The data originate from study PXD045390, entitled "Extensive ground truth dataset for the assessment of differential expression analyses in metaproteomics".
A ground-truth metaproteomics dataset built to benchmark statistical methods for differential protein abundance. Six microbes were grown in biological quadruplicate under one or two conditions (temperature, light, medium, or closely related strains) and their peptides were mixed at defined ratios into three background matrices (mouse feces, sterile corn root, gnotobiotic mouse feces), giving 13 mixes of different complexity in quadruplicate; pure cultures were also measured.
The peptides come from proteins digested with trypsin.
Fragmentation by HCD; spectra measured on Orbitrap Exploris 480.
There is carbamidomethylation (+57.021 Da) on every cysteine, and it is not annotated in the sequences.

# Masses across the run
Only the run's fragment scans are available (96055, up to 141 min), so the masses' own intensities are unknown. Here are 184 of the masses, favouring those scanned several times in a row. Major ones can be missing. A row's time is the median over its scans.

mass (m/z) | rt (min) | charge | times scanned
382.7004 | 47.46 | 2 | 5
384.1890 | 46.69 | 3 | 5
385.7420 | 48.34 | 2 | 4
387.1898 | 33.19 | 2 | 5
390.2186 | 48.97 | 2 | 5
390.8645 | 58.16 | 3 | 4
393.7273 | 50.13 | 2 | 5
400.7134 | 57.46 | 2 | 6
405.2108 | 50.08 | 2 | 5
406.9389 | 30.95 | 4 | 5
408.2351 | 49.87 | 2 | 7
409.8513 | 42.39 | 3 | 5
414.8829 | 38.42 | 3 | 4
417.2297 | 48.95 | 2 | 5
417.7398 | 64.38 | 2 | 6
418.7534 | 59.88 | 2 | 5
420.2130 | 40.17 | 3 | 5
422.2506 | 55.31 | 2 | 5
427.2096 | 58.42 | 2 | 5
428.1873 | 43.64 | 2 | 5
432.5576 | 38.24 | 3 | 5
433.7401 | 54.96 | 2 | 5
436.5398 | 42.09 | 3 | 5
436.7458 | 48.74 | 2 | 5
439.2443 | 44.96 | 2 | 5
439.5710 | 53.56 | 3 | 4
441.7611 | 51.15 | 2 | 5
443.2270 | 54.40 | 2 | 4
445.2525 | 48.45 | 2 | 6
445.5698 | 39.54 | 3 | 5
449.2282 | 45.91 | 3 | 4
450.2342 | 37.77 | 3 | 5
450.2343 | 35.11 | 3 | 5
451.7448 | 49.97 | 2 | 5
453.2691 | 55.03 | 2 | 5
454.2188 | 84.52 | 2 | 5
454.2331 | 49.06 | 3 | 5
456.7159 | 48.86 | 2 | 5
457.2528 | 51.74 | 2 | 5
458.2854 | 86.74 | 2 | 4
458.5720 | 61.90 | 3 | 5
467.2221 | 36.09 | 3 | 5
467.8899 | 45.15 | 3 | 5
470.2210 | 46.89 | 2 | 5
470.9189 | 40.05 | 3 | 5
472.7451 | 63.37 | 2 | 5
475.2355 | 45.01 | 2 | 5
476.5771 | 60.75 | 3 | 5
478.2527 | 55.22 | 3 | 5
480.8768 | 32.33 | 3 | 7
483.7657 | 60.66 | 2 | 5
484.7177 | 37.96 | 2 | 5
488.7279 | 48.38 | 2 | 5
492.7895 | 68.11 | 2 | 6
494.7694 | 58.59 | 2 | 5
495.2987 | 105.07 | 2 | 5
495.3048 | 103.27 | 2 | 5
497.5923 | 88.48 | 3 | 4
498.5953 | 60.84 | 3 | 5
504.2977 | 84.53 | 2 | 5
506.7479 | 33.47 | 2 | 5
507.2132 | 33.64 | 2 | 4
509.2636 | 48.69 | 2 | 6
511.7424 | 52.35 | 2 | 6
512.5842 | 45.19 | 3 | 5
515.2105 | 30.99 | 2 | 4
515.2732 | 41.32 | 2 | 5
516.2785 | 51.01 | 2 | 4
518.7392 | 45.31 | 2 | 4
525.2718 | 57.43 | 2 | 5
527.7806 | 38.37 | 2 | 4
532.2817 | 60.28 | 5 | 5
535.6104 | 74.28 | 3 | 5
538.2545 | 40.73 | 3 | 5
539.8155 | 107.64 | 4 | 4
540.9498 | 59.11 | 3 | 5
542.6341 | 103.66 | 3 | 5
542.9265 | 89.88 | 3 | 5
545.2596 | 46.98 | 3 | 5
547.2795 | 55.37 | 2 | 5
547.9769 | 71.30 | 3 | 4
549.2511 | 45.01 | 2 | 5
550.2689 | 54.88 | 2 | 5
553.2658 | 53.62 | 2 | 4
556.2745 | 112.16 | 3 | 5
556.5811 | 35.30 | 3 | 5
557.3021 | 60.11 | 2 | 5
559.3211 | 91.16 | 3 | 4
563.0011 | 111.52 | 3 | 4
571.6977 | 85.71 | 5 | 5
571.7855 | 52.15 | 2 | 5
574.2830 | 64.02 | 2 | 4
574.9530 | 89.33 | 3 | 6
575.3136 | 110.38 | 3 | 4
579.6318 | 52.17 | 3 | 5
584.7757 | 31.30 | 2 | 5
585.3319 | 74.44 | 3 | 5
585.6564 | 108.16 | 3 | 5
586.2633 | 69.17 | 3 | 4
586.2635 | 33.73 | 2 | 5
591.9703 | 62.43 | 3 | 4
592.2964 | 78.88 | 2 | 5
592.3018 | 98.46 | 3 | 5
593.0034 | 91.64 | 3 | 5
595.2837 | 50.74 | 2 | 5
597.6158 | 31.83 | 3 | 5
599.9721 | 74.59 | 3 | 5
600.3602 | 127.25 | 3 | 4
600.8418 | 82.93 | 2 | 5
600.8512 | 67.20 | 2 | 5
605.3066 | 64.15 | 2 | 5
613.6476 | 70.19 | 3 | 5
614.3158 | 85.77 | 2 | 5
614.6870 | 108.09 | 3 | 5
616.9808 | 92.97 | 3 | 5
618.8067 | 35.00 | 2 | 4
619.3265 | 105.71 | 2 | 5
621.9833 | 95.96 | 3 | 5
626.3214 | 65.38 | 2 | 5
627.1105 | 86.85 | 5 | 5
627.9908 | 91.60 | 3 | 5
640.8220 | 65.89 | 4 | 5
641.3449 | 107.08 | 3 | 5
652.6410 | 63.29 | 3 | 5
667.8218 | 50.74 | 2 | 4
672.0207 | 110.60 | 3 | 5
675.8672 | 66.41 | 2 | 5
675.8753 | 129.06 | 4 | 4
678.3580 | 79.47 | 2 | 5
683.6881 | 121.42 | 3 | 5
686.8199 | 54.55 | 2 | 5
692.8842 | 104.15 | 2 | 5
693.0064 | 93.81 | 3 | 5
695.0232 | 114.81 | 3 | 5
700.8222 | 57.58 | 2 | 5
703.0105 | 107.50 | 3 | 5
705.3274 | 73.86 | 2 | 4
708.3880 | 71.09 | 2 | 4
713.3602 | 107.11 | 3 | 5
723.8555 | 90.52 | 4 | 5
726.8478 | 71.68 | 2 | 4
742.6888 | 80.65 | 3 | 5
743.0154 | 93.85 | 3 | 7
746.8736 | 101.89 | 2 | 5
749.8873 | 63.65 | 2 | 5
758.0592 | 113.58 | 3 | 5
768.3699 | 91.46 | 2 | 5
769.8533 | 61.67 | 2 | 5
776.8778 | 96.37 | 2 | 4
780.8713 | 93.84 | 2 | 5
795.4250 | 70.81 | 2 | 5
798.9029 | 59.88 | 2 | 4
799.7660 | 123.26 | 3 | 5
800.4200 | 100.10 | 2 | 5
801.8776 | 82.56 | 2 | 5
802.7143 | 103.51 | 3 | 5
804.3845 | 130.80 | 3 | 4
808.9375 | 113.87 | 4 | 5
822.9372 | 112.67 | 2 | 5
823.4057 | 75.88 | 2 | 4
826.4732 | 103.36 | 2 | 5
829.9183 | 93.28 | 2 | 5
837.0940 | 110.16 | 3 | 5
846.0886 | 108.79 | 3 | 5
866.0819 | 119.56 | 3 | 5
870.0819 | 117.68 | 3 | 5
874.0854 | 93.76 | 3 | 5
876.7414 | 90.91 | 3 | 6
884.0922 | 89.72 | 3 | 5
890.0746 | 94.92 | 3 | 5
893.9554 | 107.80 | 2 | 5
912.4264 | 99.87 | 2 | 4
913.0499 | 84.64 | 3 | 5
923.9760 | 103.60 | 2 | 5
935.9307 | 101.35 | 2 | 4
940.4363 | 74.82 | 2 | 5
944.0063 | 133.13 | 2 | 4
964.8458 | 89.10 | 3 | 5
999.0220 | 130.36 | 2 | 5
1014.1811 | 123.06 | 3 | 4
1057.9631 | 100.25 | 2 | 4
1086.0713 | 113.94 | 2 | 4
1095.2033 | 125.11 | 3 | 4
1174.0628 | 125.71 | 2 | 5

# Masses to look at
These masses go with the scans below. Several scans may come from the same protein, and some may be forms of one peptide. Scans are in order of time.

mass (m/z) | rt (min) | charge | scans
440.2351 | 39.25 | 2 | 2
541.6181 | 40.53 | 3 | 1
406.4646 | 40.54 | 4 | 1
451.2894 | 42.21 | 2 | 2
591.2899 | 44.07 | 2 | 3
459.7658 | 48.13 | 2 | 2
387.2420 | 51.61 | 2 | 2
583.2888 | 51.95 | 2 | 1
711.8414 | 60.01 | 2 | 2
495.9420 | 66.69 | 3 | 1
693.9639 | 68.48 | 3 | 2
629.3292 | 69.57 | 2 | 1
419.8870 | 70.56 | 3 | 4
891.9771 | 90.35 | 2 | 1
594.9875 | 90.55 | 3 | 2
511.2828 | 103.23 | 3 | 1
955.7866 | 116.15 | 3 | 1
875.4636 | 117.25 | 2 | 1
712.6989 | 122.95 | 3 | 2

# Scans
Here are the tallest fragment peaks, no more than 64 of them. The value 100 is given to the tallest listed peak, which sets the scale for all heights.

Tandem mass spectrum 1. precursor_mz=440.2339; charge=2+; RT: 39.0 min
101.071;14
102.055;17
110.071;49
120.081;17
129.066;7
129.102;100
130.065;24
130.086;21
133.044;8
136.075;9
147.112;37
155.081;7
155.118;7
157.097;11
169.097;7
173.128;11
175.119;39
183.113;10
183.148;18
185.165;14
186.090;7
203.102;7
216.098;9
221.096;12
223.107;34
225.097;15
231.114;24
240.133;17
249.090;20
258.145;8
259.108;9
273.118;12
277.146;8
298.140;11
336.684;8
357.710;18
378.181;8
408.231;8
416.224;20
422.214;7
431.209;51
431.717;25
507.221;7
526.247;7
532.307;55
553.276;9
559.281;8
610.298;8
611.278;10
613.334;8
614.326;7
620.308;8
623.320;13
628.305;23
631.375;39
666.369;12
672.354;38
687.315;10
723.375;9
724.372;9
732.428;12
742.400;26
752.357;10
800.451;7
Labelled peaks:
ion	m/z
y1 +K	147.112
y5	532.307
y6 +V	631.375
y7 +T	732.428
b2 +M(ox)T	249.090
y1-H2O	129.102
y1-NH3	130.086
y5-NH3^2+	258.145
y7-H2O^2+	357.710
a2	221.096
p-CH4SO^2+	408.231
p-NH3^2+	431.717
int. TGN	273.118
Candidate: M(ox)TVTGNLK (prob. 99%)
Source protein: Lon protease (lon, Q1MIM5, Rhizobium johnstonii)

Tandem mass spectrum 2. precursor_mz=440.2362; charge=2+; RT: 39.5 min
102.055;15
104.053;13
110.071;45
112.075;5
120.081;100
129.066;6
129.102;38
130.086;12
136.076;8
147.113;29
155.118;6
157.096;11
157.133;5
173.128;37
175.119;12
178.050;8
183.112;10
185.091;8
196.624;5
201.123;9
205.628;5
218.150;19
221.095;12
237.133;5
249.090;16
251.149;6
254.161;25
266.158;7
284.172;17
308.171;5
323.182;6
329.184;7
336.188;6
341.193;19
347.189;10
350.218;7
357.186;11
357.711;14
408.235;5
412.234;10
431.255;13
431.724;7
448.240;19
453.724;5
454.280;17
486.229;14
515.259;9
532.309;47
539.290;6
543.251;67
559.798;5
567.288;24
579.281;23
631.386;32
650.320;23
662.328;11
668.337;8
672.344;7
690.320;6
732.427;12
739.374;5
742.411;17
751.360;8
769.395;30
The same precursor as scan 1 and at about the same time. The peaks in common include scan 1's b2, y1, y5 and y7.
Labelled peaks:
ion	m/z
y1 +K	147.113
y4 +GNL	431.255
y5 +T	532.309
y7 +TV	732.427
b2 +M(ox)T	249.090
y1-H2O	129.102
y1-NH3	130.086
y7-H2O^2+	357.711
b2-CH4SO	185.091
a2	221.095
p-CH4SO^2+	408.235
p-NH3^2+	431.724
M immonium	104.053
Candidate: M(ox)TVTGNLK (prob. 99%)
Source protein: Lon protease (lon, Q1MIM5, Rhizobium johnstonii)
Probably co-isolated: RPSPETAMTEAK, 3+, precursor 439.89. Ions: y2 218.150, b2 254.161, b3 341.193, y3 347.189, y4 448.240, b5 567.288, y5 579.281, y6 650.320, b6 668.337, b7 739.374, y7 751.360

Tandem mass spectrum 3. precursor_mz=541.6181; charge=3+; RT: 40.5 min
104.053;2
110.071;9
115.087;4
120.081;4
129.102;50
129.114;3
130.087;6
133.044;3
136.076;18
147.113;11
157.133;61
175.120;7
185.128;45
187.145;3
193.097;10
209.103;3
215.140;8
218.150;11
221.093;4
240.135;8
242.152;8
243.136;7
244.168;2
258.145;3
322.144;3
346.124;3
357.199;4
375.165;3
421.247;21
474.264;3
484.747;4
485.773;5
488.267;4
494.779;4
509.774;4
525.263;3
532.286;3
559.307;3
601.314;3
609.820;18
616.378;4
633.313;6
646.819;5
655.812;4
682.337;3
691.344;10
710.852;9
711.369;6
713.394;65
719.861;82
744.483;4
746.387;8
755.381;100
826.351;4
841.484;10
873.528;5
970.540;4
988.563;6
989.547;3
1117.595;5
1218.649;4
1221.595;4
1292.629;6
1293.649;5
Labelled peaks:
ion	m/z
y1 +K	147.113
y2 +A	218.150
y5 +REI	616.378
y6 +K	744.483
y7 +E	873.528
y8 +D	988.563
y8^2+	494.779
y9 +E	1117.595
y9^2+	559.307
y10 +T	1218.649
y10^2+	609.820
y11^2+ +Y	691.344
y12^2+ +G	719.861
y13^2+ +A	755.381
b2 +IA	185.128
b3 +G	242.152
b11	1292.629
b11^2+	646.819
y1-H2O	129.102
y1-NH3	130.087
y8-H2O	970.540
y8-H2O^2+	485.773
y10-NH3^2+	601.314
y11-H2O^2+	682.337
y12-H2O^2+	710.852
y13-H2O^2+	746.387
a2	157.133
int. GY-CO	193.097
int. EI-CO	215.140
int. GY	221.093
int. EK-H2O	240.135
int. EI	243.136
int. EK	258.145
int. GYT	322.144
int. TED	346.124
R immonium	129.114
Y immonium	136.076
Candidate: IAGYTEDEKREIAK (prob. 99%)
Source protein: Lon protease (lon, Q1MIM5, Rhizobium johnstonii)

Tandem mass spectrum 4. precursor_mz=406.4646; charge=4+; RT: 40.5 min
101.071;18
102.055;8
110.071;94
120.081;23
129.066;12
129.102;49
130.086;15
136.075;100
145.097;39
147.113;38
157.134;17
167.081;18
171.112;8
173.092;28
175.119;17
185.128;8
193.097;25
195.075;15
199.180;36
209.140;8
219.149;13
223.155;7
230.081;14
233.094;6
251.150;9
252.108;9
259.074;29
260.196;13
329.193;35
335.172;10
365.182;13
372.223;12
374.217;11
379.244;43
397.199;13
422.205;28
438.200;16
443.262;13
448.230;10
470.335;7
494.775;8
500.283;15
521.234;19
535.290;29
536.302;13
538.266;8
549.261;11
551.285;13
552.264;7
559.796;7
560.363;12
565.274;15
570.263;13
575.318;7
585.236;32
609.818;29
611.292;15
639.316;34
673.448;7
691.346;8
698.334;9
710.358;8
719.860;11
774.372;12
The same neutral mass as scan 3, at another charge and at about the same time. The peaks in common include that scan's b2, y1, y8^2+, y10^2+, y11^2+ and y12^2+.
Labelled peaks:
ion	m/z
y1 +K	147.113
y8^2+	494.775
y10^2+ +TE	609.818
y11^2+ +Y	691.346
y12^2+ +G	719.860
b2 +IA	185.128
y1-H2O	129.102
y1-NH3	130.086
a2	157.134
E immonium	102.055
Y immonium	136.075
Candidate: IAGYTEDEKREIAK (prob. 90%)
Source protein: Lon protease (lon, Q1MIM5, Rhizobium johnstonii)
Probably co-isolated: NHPVYYAGPAK, 3+, precursor 406.21. Ions: b2 252.108, y4 372.223, y5 443.262, b4 448.230, b5 611.292

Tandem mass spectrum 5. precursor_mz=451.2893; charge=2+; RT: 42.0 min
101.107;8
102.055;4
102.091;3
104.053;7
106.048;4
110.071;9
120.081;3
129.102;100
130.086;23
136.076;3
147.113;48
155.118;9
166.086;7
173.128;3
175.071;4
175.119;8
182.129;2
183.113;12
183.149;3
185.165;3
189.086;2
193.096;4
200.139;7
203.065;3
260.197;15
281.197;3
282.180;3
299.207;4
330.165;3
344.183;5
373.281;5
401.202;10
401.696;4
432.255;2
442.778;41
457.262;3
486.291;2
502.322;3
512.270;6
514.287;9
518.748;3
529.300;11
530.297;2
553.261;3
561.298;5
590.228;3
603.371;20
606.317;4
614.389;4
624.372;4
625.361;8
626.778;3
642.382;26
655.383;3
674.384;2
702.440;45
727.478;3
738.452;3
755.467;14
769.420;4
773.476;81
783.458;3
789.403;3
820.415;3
Labelled peaks:
ion	m/z
y1 +K	147.113
y2 +I	260.197
y3 +I	373.281
y4 +E	502.322
y5 +T	603.371
y6 +V	702.440
y7 +A	773.476
b2 +KA	200.139
b3 +V	299.207
b5 +TE	529.300
b6 +I	642.382
b7 +I	755.467
y1-H2O	129.102
y1-NH3	130.086
b2-H2O	182.129
b2-NH3	183.113
b3-H2O	281.197
b3-NH3	282.180
b5-NH3	512.270
b6-H2O	624.372
b6-NH3	625.361
a1	101.107
a6	614.389
p-NH3^2+	442.778
int. VTE	330.165
int. TEI	344.183
int. AVTE	401.202
int. TEII	457.262
E immonium	102.055
Candidate: KAVTEIIK (prob. 99%)
Source protein: Lon protease (lon, Q1MIM5, Rhizobium johnstonii)

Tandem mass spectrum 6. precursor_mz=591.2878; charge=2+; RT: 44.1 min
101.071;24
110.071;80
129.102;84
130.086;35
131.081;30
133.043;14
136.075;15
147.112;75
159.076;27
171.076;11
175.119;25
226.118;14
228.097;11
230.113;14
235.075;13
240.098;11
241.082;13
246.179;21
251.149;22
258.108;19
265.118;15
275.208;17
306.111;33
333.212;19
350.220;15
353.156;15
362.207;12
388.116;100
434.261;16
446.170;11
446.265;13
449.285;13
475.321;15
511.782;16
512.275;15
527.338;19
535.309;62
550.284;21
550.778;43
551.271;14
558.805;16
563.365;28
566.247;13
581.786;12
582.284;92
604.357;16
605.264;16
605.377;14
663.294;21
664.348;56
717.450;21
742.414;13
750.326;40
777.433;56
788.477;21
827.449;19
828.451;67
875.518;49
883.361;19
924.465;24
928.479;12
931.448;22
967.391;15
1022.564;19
Labelled peaks:
ion	m/z
y1 +K	147.112
y2 +V	246.179
y3 +S	333.212
y4 +T	434.261
y5 +T	535.309
y6 +E	664.348
y7 +L	777.433
y8 +M(ox)	924.465
b2 +QE	258.108
y1-H2O	129.102
y1-NH3	130.086
b2-H2O	240.098
b2-NH3	241.082
b3-NH3	388.116
a1	101.071
a2	230.113
p-H2O^2+	582.284
Candidate: QEM(ox)LETTSVK (prob. 99%)
Source protein: Lon protease (lon, Q1MIM5, Rhizobium johnstonii)
Probably co-isolated: IVHVVGTTGCSADDNTK, 3+, precursor 591.95. Ions: b3 350.220, b4 449.285, b6 605.377, y6 663.294, y7 750.326

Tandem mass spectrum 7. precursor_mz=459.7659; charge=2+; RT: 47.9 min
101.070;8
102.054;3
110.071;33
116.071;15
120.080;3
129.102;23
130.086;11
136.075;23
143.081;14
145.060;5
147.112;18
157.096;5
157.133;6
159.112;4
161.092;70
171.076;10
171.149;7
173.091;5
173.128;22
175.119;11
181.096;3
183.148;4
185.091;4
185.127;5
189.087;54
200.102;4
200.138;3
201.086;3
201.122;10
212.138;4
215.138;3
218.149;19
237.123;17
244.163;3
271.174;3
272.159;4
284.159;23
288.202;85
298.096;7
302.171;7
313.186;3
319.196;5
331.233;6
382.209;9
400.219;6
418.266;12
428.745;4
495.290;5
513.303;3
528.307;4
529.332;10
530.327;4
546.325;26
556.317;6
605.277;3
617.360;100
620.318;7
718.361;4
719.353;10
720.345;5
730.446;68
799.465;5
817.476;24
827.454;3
Labelled peaks:
ion	m/z
y1 +K	147.112
y2 +A	218.149
y3 +I	331.233
y4 +S	418.266
y5 +Q	546.325
y6 +A	617.360
y7 +L	730.446
y8 +S	817.476
b2 +TS	189.087
b3 +L	302.171
y1-H2O	129.102
y1-NH3	130.086
y2-H2O	200.138
y2-NH3	201.122
y8-H2O	799.465
b2-H2O	171.076
b3-H2O	284.159
a2	161.092
int. LA-CO	157.133
int. LA	185.127
int. AQ	200.102
int. SLA	272.159
int. LAQ	313.186
int. SLAQ	400.219
Q immonium	101.070
Candidate: TSLAQSIAK (prob. 99%)
Source protein: Lon protease (lon, Q1MIM5, Rhizobium johnstonii)

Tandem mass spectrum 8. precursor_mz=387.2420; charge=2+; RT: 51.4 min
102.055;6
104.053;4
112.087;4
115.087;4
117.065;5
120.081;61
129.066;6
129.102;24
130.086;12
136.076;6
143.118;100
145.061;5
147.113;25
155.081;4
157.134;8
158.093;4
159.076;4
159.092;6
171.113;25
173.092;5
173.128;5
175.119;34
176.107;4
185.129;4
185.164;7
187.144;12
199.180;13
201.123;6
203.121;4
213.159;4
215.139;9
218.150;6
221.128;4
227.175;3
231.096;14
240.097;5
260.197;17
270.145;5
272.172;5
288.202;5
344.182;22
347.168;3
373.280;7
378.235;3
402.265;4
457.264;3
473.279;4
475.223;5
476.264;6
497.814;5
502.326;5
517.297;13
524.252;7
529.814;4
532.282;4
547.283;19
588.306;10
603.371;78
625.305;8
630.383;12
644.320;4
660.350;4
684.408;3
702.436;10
Against scan 5, the neutral mass is about 128.09 Da lighter. Recurring here: that scan's y1, y2, y3, y4, y5 and y6. Moved by the same mass: scan 5's b3 to 171.113 (b2 here).
Labelled peaks:
ion	m/z
y1 +K	147.113
y2 +I	260.197
y3 +I	373.280
y4 +E	502.326
y5 +T	603.371
y6 +V	702.436
b2 +AV	171.113
y1-H2O	129.102
y1-NH3	130.086
a2	143.118
p-H2O^2+	378.235
int. TEI	344.182
int. TEII	457.264
E immonium	102.055
Candidate: AVTEIIK (prob. 98%)
Source protein: Lon protease (lon, Q1MIM5, Rhizobium johnstonii)

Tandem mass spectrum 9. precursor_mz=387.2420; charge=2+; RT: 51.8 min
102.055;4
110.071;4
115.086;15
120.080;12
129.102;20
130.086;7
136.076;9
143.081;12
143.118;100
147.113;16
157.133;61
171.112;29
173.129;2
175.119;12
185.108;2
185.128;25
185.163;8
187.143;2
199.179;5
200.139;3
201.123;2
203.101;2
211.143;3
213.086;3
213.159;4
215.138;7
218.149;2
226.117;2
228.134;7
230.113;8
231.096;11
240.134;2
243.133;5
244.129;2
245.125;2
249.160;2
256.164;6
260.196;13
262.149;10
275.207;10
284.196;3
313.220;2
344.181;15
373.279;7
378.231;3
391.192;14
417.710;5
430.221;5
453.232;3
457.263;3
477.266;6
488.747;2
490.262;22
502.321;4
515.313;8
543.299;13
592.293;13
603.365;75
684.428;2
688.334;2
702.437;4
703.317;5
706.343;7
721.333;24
Same precursor as scan 8 and at about the same time. Recurring here: scan 8's b2, y1, y2, y3, y4, y5 and y6.
Labelled peaks:
ion	m/z
y1 +K	147.113
y2 +I	260.196
y3 +I	373.279
y4 +E	502.321
y5 +T	603.365
y6 +V	702.437
b2 +AV	171.112
y1-H2O	129.102
y1-NH3	130.086
y6-H2O	684.428
a2	143.118
p-H2O^2+	378.231
int. TEI	344.181
int. TEII	457.263
E immonium	102.055
Candidate: AVTEIIK (prob. 98%)
Source protein: Lon protease (lon, Q1MIM5, Rhizobium johnstonii)

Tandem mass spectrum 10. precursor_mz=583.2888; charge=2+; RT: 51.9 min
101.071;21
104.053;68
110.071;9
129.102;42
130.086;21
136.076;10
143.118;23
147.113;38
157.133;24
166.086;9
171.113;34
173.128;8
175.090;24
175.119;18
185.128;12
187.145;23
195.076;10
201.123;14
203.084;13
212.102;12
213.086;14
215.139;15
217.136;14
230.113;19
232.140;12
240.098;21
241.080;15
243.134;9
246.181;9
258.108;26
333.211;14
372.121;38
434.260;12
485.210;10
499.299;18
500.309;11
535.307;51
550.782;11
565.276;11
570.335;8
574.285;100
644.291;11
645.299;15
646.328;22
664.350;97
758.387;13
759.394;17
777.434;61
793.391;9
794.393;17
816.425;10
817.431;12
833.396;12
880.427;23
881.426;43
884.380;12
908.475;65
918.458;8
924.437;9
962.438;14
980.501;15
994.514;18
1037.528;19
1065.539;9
Compared with scan 6, this peptide measures about 16.00 Da lighter. The peaks in common include scan 6's b2, y1, y2, y3, y4, y5, y6 and y7. Moved by the same mass: scan 6's y8 to 908.475.
Labelled peaks:
ion	m/z
y1 +K	147.113
y2 +V	246.181
y3 +S	333.211
y4 +T	434.260
y5 +T	535.307
y6 +E	664.350
y7 +L	777.434
y8 +M	908.475
b2 +QE	258.108
y1-H2O	129.102
y1-NH3	130.086
b2-H2O	240.098
b2-NH3	241.080
b3-NH3	372.121
b4-NH3	485.210
a1	101.071
a2	230.113
p-H2O^2+	574.285
int. LE-CO	215.139
int. LE	243.134
M immonium	104.053
Candidate: QEMLETTSVK (prob. 99%)
Source protein: Lon protease (lon, Q1MIM5, Rhizobium johnstonii)

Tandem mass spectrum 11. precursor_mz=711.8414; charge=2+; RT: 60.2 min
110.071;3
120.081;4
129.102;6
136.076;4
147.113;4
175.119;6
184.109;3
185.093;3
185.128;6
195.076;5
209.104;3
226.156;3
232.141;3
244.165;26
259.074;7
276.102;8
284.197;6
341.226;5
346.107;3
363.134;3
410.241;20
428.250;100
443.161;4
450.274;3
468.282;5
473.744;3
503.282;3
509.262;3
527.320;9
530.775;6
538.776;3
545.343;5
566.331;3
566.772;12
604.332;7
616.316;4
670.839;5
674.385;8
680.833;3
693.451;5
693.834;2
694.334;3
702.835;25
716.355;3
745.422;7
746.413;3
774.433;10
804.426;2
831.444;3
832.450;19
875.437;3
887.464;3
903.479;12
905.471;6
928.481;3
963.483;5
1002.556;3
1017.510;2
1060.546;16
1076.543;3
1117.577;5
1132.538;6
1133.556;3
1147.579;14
Labelled peaks:
ion	m/z
y1 +R	175.119
y5	545.343
y6 +E	674.385
y7 +A	745.422
y8 +S	832.450
y10 +PM	1060.546
y10^2+	530.775
y11 +S	1147.579
b2 +QM(ox)	276.102
b3 +S	363.134
b2-NH3	259.074
b3-NH3	346.107
b4-NH3	443.161
p-H2O^2+	702.835
Candidate: QM(ox)SPMSAEATVVR (prob. 99%)
Source protein: Lon protease (lon, Q1MIM5, Rhizobium johnstonii)

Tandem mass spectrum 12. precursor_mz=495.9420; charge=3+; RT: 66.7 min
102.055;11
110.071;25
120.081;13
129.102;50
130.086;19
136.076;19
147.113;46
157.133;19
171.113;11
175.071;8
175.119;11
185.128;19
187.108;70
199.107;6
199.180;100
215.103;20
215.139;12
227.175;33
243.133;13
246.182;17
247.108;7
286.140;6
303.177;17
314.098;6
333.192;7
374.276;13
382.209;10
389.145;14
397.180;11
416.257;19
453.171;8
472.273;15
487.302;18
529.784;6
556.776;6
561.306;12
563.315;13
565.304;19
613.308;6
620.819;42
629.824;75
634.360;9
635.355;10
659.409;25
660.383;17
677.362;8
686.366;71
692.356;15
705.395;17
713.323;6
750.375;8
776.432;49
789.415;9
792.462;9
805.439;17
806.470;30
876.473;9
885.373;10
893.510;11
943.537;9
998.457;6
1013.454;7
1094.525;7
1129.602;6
Labelled peaks:
ion	m/z
y1 +K	147.113
y2 +V	246.182
y3 +K	374.276
y6 +GLD	659.409
y7 +F	806.470
y8 +H	943.537
y8^2+	472.273
y9^2+ +D	529.784
y10 +A	1129.602
y10^2+	565.304
y11^2+ +E	629.824
y12^2+ +L	686.366
b2 +IL	227.175
y1-H2O	129.102
y1-NH3	130.086
y11-H2O^2+	620.819
y12-H2O^2+	677.362
a2	199.180
int. GL	171.113
int. LE-CO	215.139
int. LE	243.133
int. GLD	286.140
int. EADH	453.171
E immonium	102.055
H immonium	110.071
F immonium	120.081
Candidate: ILEADHFGLDKVK with an M+1 precursor (prob. 99%)
Source protein: Lon protease (lon, Q1MIM5, Rhizobium johnstonii)

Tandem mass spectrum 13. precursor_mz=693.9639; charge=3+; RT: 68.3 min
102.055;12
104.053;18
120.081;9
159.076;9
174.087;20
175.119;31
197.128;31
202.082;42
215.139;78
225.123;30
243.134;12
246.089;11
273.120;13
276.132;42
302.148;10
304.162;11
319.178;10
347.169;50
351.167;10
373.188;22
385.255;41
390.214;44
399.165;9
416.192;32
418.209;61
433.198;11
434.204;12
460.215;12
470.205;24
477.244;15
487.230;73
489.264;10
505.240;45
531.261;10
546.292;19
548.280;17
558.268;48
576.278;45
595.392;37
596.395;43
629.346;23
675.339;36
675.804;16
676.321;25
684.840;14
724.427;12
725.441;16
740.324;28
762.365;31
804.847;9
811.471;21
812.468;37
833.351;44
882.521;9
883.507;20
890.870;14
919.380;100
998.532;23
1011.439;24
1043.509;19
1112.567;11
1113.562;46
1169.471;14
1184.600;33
Labelled peaks:
ion	m/z
y1 +R	175.119
y2 +E	304.162
y4 +LE	546.292
y6 +SE	762.365
y11^2+	675.804
y12^2+ +E	740.324
y13^2+ +E	804.847
y14^2+ +G	833.351
y15^2+ +D	890.870
y16^2+ +G	919.380
b2 +EL	243.134
b2-H2O	225.123
b11-H2O	1169.471
a1	102.055
a2	215.139
M immonium	104.053
Candidate: ELGDGEEGRDEMSELEER (prob. 99%)
Source protein: Lon protease (lon, Q1MIM5, Rhizobium johnstonii)
Probably co-isolated: NSADDASEPIPLR, 2+, precursor 692.84. Ions: b2 202.082, b3 273.120, y3 385.255, y5 595.392, y7 811.471, y10 1112.567

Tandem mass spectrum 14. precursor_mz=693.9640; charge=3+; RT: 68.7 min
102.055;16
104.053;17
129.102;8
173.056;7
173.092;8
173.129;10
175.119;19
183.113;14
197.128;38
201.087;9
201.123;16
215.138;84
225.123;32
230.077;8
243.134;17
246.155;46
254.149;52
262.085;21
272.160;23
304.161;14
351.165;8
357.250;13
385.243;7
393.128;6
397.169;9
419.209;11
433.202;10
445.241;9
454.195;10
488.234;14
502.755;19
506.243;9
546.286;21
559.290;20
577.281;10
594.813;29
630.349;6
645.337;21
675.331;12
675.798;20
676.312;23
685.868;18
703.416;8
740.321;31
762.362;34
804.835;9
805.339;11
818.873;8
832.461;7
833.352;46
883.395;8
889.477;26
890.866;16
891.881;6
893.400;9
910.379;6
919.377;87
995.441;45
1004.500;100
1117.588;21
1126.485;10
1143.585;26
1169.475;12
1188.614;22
The same precursor as scan 13 and at about the same time. Shared peaks include that scan's y4, y6, y11^2+, y12^2+, y13^2+, y14^2+, y15^2+ and y16^2+.
Labelled peaks:
ion	m/z
y1 +R	175.119
y2 +E	304.161
y3 +E	433.202
y4 +L	546.286
y5 +E	675.331
y6 +S	762.362
y7 +M	893.400
y11^2+	675.798
y12^2+ +E	740.321
y13^2+ +E	804.835
y14^2+ +G	833.352
y15^2+ +D	890.866
y16^2+ +G	919.377
b2 +EL	243.134
y16-H2O^2+	910.379
b2-H2O	225.123
b4-H2O	397.169
b5-H2O	454.195
b11-H2O	1169.475
a1	102.055
a2	215.138
a3	272.160
int. GD	173.056
int. GDG	230.077
M immonium	104.053
y13^2+ isotope	805.339
Candidate: ELGDGEEGRDEMSELEER (prob. 99%)
Source protein: Lon protease (lon, Q1MIM5, Rhizobium johnstonii)

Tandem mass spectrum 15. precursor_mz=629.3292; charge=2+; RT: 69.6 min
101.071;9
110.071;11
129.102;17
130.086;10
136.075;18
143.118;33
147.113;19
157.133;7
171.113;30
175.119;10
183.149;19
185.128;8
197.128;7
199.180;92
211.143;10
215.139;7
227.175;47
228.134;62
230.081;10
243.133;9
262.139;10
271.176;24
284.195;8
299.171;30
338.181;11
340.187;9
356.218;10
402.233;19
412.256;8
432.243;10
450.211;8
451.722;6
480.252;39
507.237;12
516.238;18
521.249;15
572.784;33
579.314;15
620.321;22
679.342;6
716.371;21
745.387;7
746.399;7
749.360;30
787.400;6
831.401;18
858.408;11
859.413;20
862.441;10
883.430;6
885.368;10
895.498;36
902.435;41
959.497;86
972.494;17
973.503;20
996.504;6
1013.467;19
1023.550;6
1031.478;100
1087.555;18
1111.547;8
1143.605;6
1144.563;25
Labelled peaks:
ion	m/z
y1 +K	147.113
y2 +D	262.139
y4 +GL	432.243
y5 +F	579.314
y6 +H	716.371
y7 +D	831.401
y8 +A	902.435
y8^2+	451.722
y9 +E	1031.478
y9^2+	516.238
y10 +L	1144.563
y10^2+	572.784
b2 +IL	227.175
b3 +E	356.218
b6 +ADH	679.342
b8 +FG	883.430
b9 +L	996.504
b10 +D	1111.547
y1-H2O	129.102
y1-NH3	130.086
y9-H2O	1013.467
y9-H2O^2+	507.237
a2	199.180
p-H2O^2+	620.321
int. LE-CO	215.139
int. LE	243.133
H immonium	110.071
Candidate: ILEADHFGLDK (prob. 99%)
Source protein: Lon protease (lon, Q1MIM5, Rhizobium johnstonii)
Probably co-isolated: AVGAPIEVAGM(ox)AR, 2+, precursor 629.34. Ions: b2 171.113, y1 175.119, b3 228.134, b4 299.171, y4 450.211, y5 521.249, y7 749.360, y8 862.441, y9 959.497, y11 1087.555

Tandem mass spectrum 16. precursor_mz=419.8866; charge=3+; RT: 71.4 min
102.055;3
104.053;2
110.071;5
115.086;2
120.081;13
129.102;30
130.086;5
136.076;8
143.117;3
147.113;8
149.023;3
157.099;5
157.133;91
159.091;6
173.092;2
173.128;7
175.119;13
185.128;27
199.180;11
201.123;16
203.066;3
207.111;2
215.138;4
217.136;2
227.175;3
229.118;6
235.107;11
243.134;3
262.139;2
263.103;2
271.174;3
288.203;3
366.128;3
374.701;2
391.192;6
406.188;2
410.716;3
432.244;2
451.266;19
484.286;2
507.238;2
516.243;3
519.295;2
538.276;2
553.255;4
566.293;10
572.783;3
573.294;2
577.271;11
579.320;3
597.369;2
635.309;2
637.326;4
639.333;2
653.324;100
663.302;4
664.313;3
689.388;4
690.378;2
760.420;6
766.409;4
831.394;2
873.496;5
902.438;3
The same neutral mass as scan 15, in a different charge state, but 2 min later. Recurring here: that scan's b2, y1, y2, y4, y7, y8, y9^2+ and y10^2+.
Labelled peaks:
ion	m/z
y1 +K	147.113
y2 +D	262.139
y4 +GL	432.244
y7 +DHF	831.394
y8 +A	902.438
y9^2+ +E	516.243
y10^2+ +L	572.783
b2 +IL	227.175
y1-H2O	129.102
y1-NH3	130.086
y9-H2O^2+	507.238
a2	199.180
E immonium	102.055
H immonium	110.071
F immonium	120.081
Candidate: ILEADHFGLDK (prob. 90%)
Source protein: Lon protease (lon, Q1MIM5, Rhizobium johnstonii)

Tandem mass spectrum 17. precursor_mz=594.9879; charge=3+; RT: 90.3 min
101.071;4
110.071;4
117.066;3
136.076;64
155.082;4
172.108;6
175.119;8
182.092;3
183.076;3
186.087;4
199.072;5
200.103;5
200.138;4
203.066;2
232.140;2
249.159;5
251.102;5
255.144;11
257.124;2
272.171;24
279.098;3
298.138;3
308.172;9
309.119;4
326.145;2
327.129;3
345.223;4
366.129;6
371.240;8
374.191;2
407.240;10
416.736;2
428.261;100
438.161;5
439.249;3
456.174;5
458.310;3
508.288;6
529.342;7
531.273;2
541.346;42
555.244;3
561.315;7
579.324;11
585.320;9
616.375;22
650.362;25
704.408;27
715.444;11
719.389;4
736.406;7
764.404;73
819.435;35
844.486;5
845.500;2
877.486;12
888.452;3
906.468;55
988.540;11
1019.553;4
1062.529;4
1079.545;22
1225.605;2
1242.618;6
Labelled peaks:
ion	m/z
y1 +R	175.119
y2 +P	272.171
y3 +V	371.240
y4 +G	428.261
y5 +L	541.346
y6 +Y	704.408
y7 +D	819.435
y8 +S	906.468
y9 +I	1019.553
b3 +AVH	308.172
b4 +V	407.240
b5 +T	508.288
b6 +A	579.324
b7 +A	650.362
b8 +N	764.404
b9 +I	877.486
b9^2+	439.249
b11 +SD	1079.545
b12 +Y	1242.618
y2-NH3	255.144
y8-H2O	888.452
b6-H2O	561.315
b8-NH3^2+	374.191
b11-NH3	1062.529
b11-H2O^2+	531.273
a8	736.406
int. AN	186.087
int. SD	203.066
int. DY-CO	251.102
int. AAN	257.124
int. DY	279.098
int. SDY	366.129
H immonium	110.071
Y immonium	136.076
Candidate: AVHVTAANISDYLGVPR (prob. 99%)
Source protein: Lon protease (lon, Q1MIM5, Rhizobium johnstonii)

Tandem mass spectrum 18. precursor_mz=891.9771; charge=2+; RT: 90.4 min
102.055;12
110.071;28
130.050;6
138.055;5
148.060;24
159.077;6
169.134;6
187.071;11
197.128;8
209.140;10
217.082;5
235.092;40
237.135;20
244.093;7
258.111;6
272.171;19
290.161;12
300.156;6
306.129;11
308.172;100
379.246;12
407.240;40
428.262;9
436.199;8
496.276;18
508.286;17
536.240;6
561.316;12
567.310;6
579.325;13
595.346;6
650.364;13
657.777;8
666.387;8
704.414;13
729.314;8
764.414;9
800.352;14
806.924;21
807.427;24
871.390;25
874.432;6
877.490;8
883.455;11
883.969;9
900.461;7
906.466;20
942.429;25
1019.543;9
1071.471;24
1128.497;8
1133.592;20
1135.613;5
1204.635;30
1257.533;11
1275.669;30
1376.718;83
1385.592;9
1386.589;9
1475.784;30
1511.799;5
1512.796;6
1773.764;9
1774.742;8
Same neutral mass as scan 17, in a different charge state and at about the same time. Recurring here: that scan's b7, b8, b9, y2, y4, y6, y8 and y9.
Labelled peaks:
ion	m/z
y2 +PR	272.171
y4 +GV	428.262
y6 +YL	704.414
y8 +SD	906.466
y9 +I	1019.543
y10 +N	1133.592
y11 +A	1204.635
y12 +A	1275.669
y13 +T	1376.718
y14 +V	1475.784
y15^2+ +H	806.924
b3 +AVH	308.172
b4 +V	407.240
b5 +T	508.286
b6 +A	579.325
b7 +A	650.364
b8 +N	764.414
b9 +I	877.490
b15	1511.799
b3-H2O	290.161
b6-H2O	561.316
a4	379.246
p-NH3^2+	883.455
int. VP-CO	169.134
int. VP	197.128
int. VH-CO	209.140
int. VH	237.135
H immonium	110.071
y15^2+ isotope	807.427
b15 isotope	1512.796
Candidate: AVHVTAANISDYLGVPR (prob. 99%)
Source protein: Lon protease (lon, Q1MIM5, Rhizobium johnstonii)
Probably co-isolated: RGAEGEEAAAEGEGASTEAPVLADVASE, 3+, precursor 891.74. Ions: y1 148.060, y2 235.092, y3 306.129, b7 729.314, b8 800.352, b9 871.390, y9 900.461, b10 942.429, b11 1071.471, b12 1128.497, b13 1257.533, b15 1385.592

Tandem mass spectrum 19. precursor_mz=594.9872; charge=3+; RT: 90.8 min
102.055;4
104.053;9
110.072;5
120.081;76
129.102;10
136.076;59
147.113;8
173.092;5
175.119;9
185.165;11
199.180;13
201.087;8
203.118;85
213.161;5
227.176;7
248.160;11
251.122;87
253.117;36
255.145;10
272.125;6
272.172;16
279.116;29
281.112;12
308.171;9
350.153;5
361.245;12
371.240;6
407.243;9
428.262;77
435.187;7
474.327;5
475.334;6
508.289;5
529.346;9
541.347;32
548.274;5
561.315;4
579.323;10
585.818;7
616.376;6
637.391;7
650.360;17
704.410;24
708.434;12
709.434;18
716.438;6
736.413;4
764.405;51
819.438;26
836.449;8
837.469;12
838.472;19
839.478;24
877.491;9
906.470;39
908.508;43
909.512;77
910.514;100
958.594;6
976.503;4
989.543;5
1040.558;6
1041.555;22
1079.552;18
The same neutral mass as scan 18, at another charge and at about the same time. The peaks in common include that scan's b6, b7, b8, b9, y2, y4, y6 and y8.
Labelled peaks:
ion	m/z
y1 +R	175.119
y2 +P	272.172
y3 +V	371.240
y4 +G	428.262
y5 +L	541.347
y6 +Y	704.410
y7 +D	819.438
y8 +S	906.470
b3 +AVH	308.171
b4 +V	407.243
b5 +T	508.289
b6 +A	579.323
b7 +A	650.360
b8 +N	764.405
b9 +I	877.491
b11 +SD	1079.552
y2-NH3	255.145
b6-H2O	561.315
a8	736.413
H immonium	110.072
Y immonium	136.076
Candidate: AVHVTAANISDYLGVPR (prob. 99%)
Source protein: Lon protease (lon, Q1MIM5, Rhizobium johnstonii)
Probably co-isolated: FMAEAYILTK, 2+, precursor 593.81. Ions: y1 147.113, y2 248.160, b2 279.116, b3 350.153, y3 361.245, y4 474.327, y5 637.391, y6 708.434, y7 837.469, y8 908.508

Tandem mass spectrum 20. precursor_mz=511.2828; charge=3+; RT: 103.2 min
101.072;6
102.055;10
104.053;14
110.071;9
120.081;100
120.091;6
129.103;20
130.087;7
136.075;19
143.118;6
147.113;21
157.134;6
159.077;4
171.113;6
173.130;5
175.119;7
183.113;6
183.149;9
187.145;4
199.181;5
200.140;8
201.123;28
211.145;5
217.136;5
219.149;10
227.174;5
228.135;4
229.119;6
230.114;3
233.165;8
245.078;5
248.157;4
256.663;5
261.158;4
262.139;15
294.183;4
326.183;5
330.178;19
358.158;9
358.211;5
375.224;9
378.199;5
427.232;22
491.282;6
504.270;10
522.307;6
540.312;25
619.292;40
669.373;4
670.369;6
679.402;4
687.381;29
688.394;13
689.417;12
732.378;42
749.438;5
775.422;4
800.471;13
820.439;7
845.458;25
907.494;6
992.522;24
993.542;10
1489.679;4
Labelled peaks:
ion	m/z
y1 +K	147.113
y2 +D	262.139
y3 +I	375.224
y4 +E	504.270
y5 +D	619.292
y6 +L	732.378
y7 +L	845.458
y8 +F	992.522
b3 +KSN	330.178
b4 +P	427.232
b5 +L	540.312
b6 +F	687.381
b7 +L	800.471
y1-H2O	129.103
y1-NH3	130.087
b5-H2O	522.307
b6-H2O	669.373
int. PL-CO	183.149
int. LL-CO	199.181
int. LD-CO	201.123
int. PL	211.145
int. LL	227.174
int. LD	229.119
int. LF-CO	233.165
int. DE	245.078
int. LF	261.158
int. LDE	358.158
int. PLF	358.211
E immonium	102.055
F immonium	120.081
Candidate: KSNPLFLLDEIDK (prob. 99%)
Source protein: Lon protease (lon, Q1MIM5, Rhizobium johnstonii)

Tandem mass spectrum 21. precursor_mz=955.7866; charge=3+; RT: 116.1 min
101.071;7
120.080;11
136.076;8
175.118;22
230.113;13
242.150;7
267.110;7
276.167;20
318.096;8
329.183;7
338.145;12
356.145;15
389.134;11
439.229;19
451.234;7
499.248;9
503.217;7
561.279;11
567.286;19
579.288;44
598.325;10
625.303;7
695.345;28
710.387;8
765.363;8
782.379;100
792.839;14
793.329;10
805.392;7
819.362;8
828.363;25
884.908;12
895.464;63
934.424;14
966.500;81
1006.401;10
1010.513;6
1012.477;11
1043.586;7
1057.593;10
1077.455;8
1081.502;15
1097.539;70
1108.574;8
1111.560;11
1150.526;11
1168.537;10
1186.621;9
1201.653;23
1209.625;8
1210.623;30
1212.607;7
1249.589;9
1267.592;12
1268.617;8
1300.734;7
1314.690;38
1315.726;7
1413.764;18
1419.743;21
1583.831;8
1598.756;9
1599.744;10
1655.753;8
Labelled peaks:
ion	m/z
y1 +R	175.118
y2 +T	276.167
y3 +Y	439.229
y4 +Q	567.286
y5 +Q	695.345
y6 +S	782.379
y7 +I	895.464
y8 +A	966.500
y9 +M	1097.539
y10 +L	1210.623
y14	1598.756
b2 +EH	267.110
b3 +A	338.145
b4 +L	451.234
b5 +Q	579.288
b7 +PE	805.392
b8 +E	934.424
b9 +F	1081.502
b10 +S	1168.537
b11 +V	1267.592
b14^2+ +SDD	792.839
b15^2+ +A	828.363
b16^2+ +L	884.908
y6-NH3	765.363
b5-H2O	561.279
b10-H2O	1150.526
b11-H2O	1249.589
b11-H2O^2+	625.303
b15-H2O^2+	819.362
int. LQ	242.150
int. SDD	318.096
int. ISQ	329.183
int. PEE	356.145
int. PEEF	503.217
Q immonium	101.071
F immonium	120.080
Y immonium	136.076
Candidate: EHALQPEEFSVSDDALMAISQQYTR (prob. 99%)
Source protein: Lon protease (lon, Q1MIM5, Rhizobium johnstonii)

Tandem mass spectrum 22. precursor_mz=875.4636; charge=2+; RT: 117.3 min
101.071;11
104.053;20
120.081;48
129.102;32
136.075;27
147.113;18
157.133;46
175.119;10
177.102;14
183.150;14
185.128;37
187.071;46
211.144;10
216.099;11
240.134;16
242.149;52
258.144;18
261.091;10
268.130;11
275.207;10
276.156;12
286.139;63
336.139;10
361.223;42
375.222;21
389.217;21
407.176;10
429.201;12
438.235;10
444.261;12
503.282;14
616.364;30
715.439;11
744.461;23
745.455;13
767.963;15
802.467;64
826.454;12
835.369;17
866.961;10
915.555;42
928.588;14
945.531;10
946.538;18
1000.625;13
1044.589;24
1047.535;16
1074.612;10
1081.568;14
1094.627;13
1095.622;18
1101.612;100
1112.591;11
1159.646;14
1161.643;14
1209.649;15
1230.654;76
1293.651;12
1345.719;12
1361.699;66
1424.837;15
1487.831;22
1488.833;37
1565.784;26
Labelled peaks:
ion	m/z
y1 +K	147.113
y2 +E	276.156
y3 +V	375.222
y4 +Q	503.282
y5 +L	616.364
y6 +V	715.439
y7 +S	802.467
y8 +I	915.555
y9 +E	1044.589
y10 +G	1101.612
y11 +E	1230.654
y12 +M	1361.699
y14 +GF	1565.784
b2 +AL	185.128
b3 +G	242.149
b4 +F	389.217
b8	835.369
y1-H2O	129.102
y2-H2O	258.144
a2	157.133
a4	361.223
int. EG	187.071
int. ME	261.091
int. GFM	336.139
Q immonium	101.071
M immonium	104.053
F immonium	120.081
Candidate: ALGFMEGEISVLQVEK (prob. 90%)
Source protein: Lon protease (lon, Q1MIM5, Rhizobium johnstonii)

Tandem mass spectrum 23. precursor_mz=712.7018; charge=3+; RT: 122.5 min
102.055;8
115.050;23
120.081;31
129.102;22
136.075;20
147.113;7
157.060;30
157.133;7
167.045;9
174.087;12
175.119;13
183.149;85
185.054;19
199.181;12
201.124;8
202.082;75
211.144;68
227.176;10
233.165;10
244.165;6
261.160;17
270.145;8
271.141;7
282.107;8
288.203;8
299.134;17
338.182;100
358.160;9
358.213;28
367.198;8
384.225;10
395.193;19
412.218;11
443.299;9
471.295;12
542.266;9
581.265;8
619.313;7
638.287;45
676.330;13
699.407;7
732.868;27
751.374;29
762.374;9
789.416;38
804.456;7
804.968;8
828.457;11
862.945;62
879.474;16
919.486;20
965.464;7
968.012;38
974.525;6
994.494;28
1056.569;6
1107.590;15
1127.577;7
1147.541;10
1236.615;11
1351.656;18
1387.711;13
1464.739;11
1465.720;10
Labelled peaks:
ion	m/z
y1 +R	175.119
y2 +Y	338.182
y4 +QD	581.265
y5 +G	638.287
y6 +L	751.374
y7 +K	879.474
y8 +D	994.494
y9 +I	1107.590
y10 +E	1236.615
y11 +D	1351.656
y11^2+	676.330
y12 +L	1464.739
y12^2+	732.868
y13^2+ +L	789.416
y14^2+ +F	862.945
y15^2+ +L	919.486
y16^2+ +P	968.012
b2 +SN	202.082
b3 +P	299.134
b4 +L	412.218
b2-NH3	185.054
b3-NH3	282.107
b4-NH3	395.193
b5-NH3	542.266
a2	174.087
a3	271.141
a4	384.225
int. PL-CO	183.149
int. LL-CO	199.181
int. PL	211.144
int. LL	227.176
int. LF-CO	233.165
int. LF	261.160
int. LDE	358.160
int. PLF	358.213
int. PLFL	471.295
int. PLFLLD	699.407
E immonium	102.055
F immonium	120.081
Y immonium	136.075
Candidate: SNPLFLLDEIDKLGQDYR (prob. 99%)
Source protein: Lon protease (lon, Q1MIM5, Rhizobium johnstonii)

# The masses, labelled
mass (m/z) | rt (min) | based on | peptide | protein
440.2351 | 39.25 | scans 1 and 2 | M(ox)TVTGNLK | lon
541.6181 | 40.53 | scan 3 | IAGYTEDEKREIAK | lon
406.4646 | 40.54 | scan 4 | IAGYTEDEKREIAK | lon
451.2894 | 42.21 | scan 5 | KAVTEIIK | lon
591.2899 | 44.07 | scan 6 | QEM(ox)LETTSVK | lon
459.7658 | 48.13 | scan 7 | TSLAQSIAK | lon
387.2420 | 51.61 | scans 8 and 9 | AVTEIIK | lon
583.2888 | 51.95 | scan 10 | QEMLETTSVK | lon
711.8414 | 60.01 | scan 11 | QM(ox)SPMSAEATVVR | lon
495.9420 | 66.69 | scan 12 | ILEADHFGLDKVK with an M+1 precursor | lon
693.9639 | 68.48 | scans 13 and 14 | ELGDGEEGRDEMSELEER | lon
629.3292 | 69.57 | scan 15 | ILEADHFGLDK | lon
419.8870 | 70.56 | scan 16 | ILEADHFGLDK | lon
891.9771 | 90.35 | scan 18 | AVHVTAANISDYLGVPR | lon
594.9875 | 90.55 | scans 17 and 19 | AVHVTAANISDYLGVPR | lon
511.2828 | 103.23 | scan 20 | KSNPLFLLDEIDK | lon
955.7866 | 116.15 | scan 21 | EHALQPEEFSVSDDALMAISQQYTR | lon
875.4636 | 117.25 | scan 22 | ALGFMEGEISVLQVEK | lon
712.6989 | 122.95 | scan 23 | SNPLFLLDEIDKLGQDYR | lon

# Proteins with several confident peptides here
- Scans 1, 2, 3, 4, 5, 6, 7, 8, 9, 10, 11, 12, 13, 14, 15, 16, 17, 18, 19, 20, 21, 22 and 23: 15 peptides of Lon protease (lon, Q1MIM5, Rhizobium johnstonii). These scans cover residues 183-192, 198-213, 242-259, 282-294, 321-333, 365-373, 417-435, 492-505, 515-539, 556-563, 568-584 and 625-632 of its 805 residues.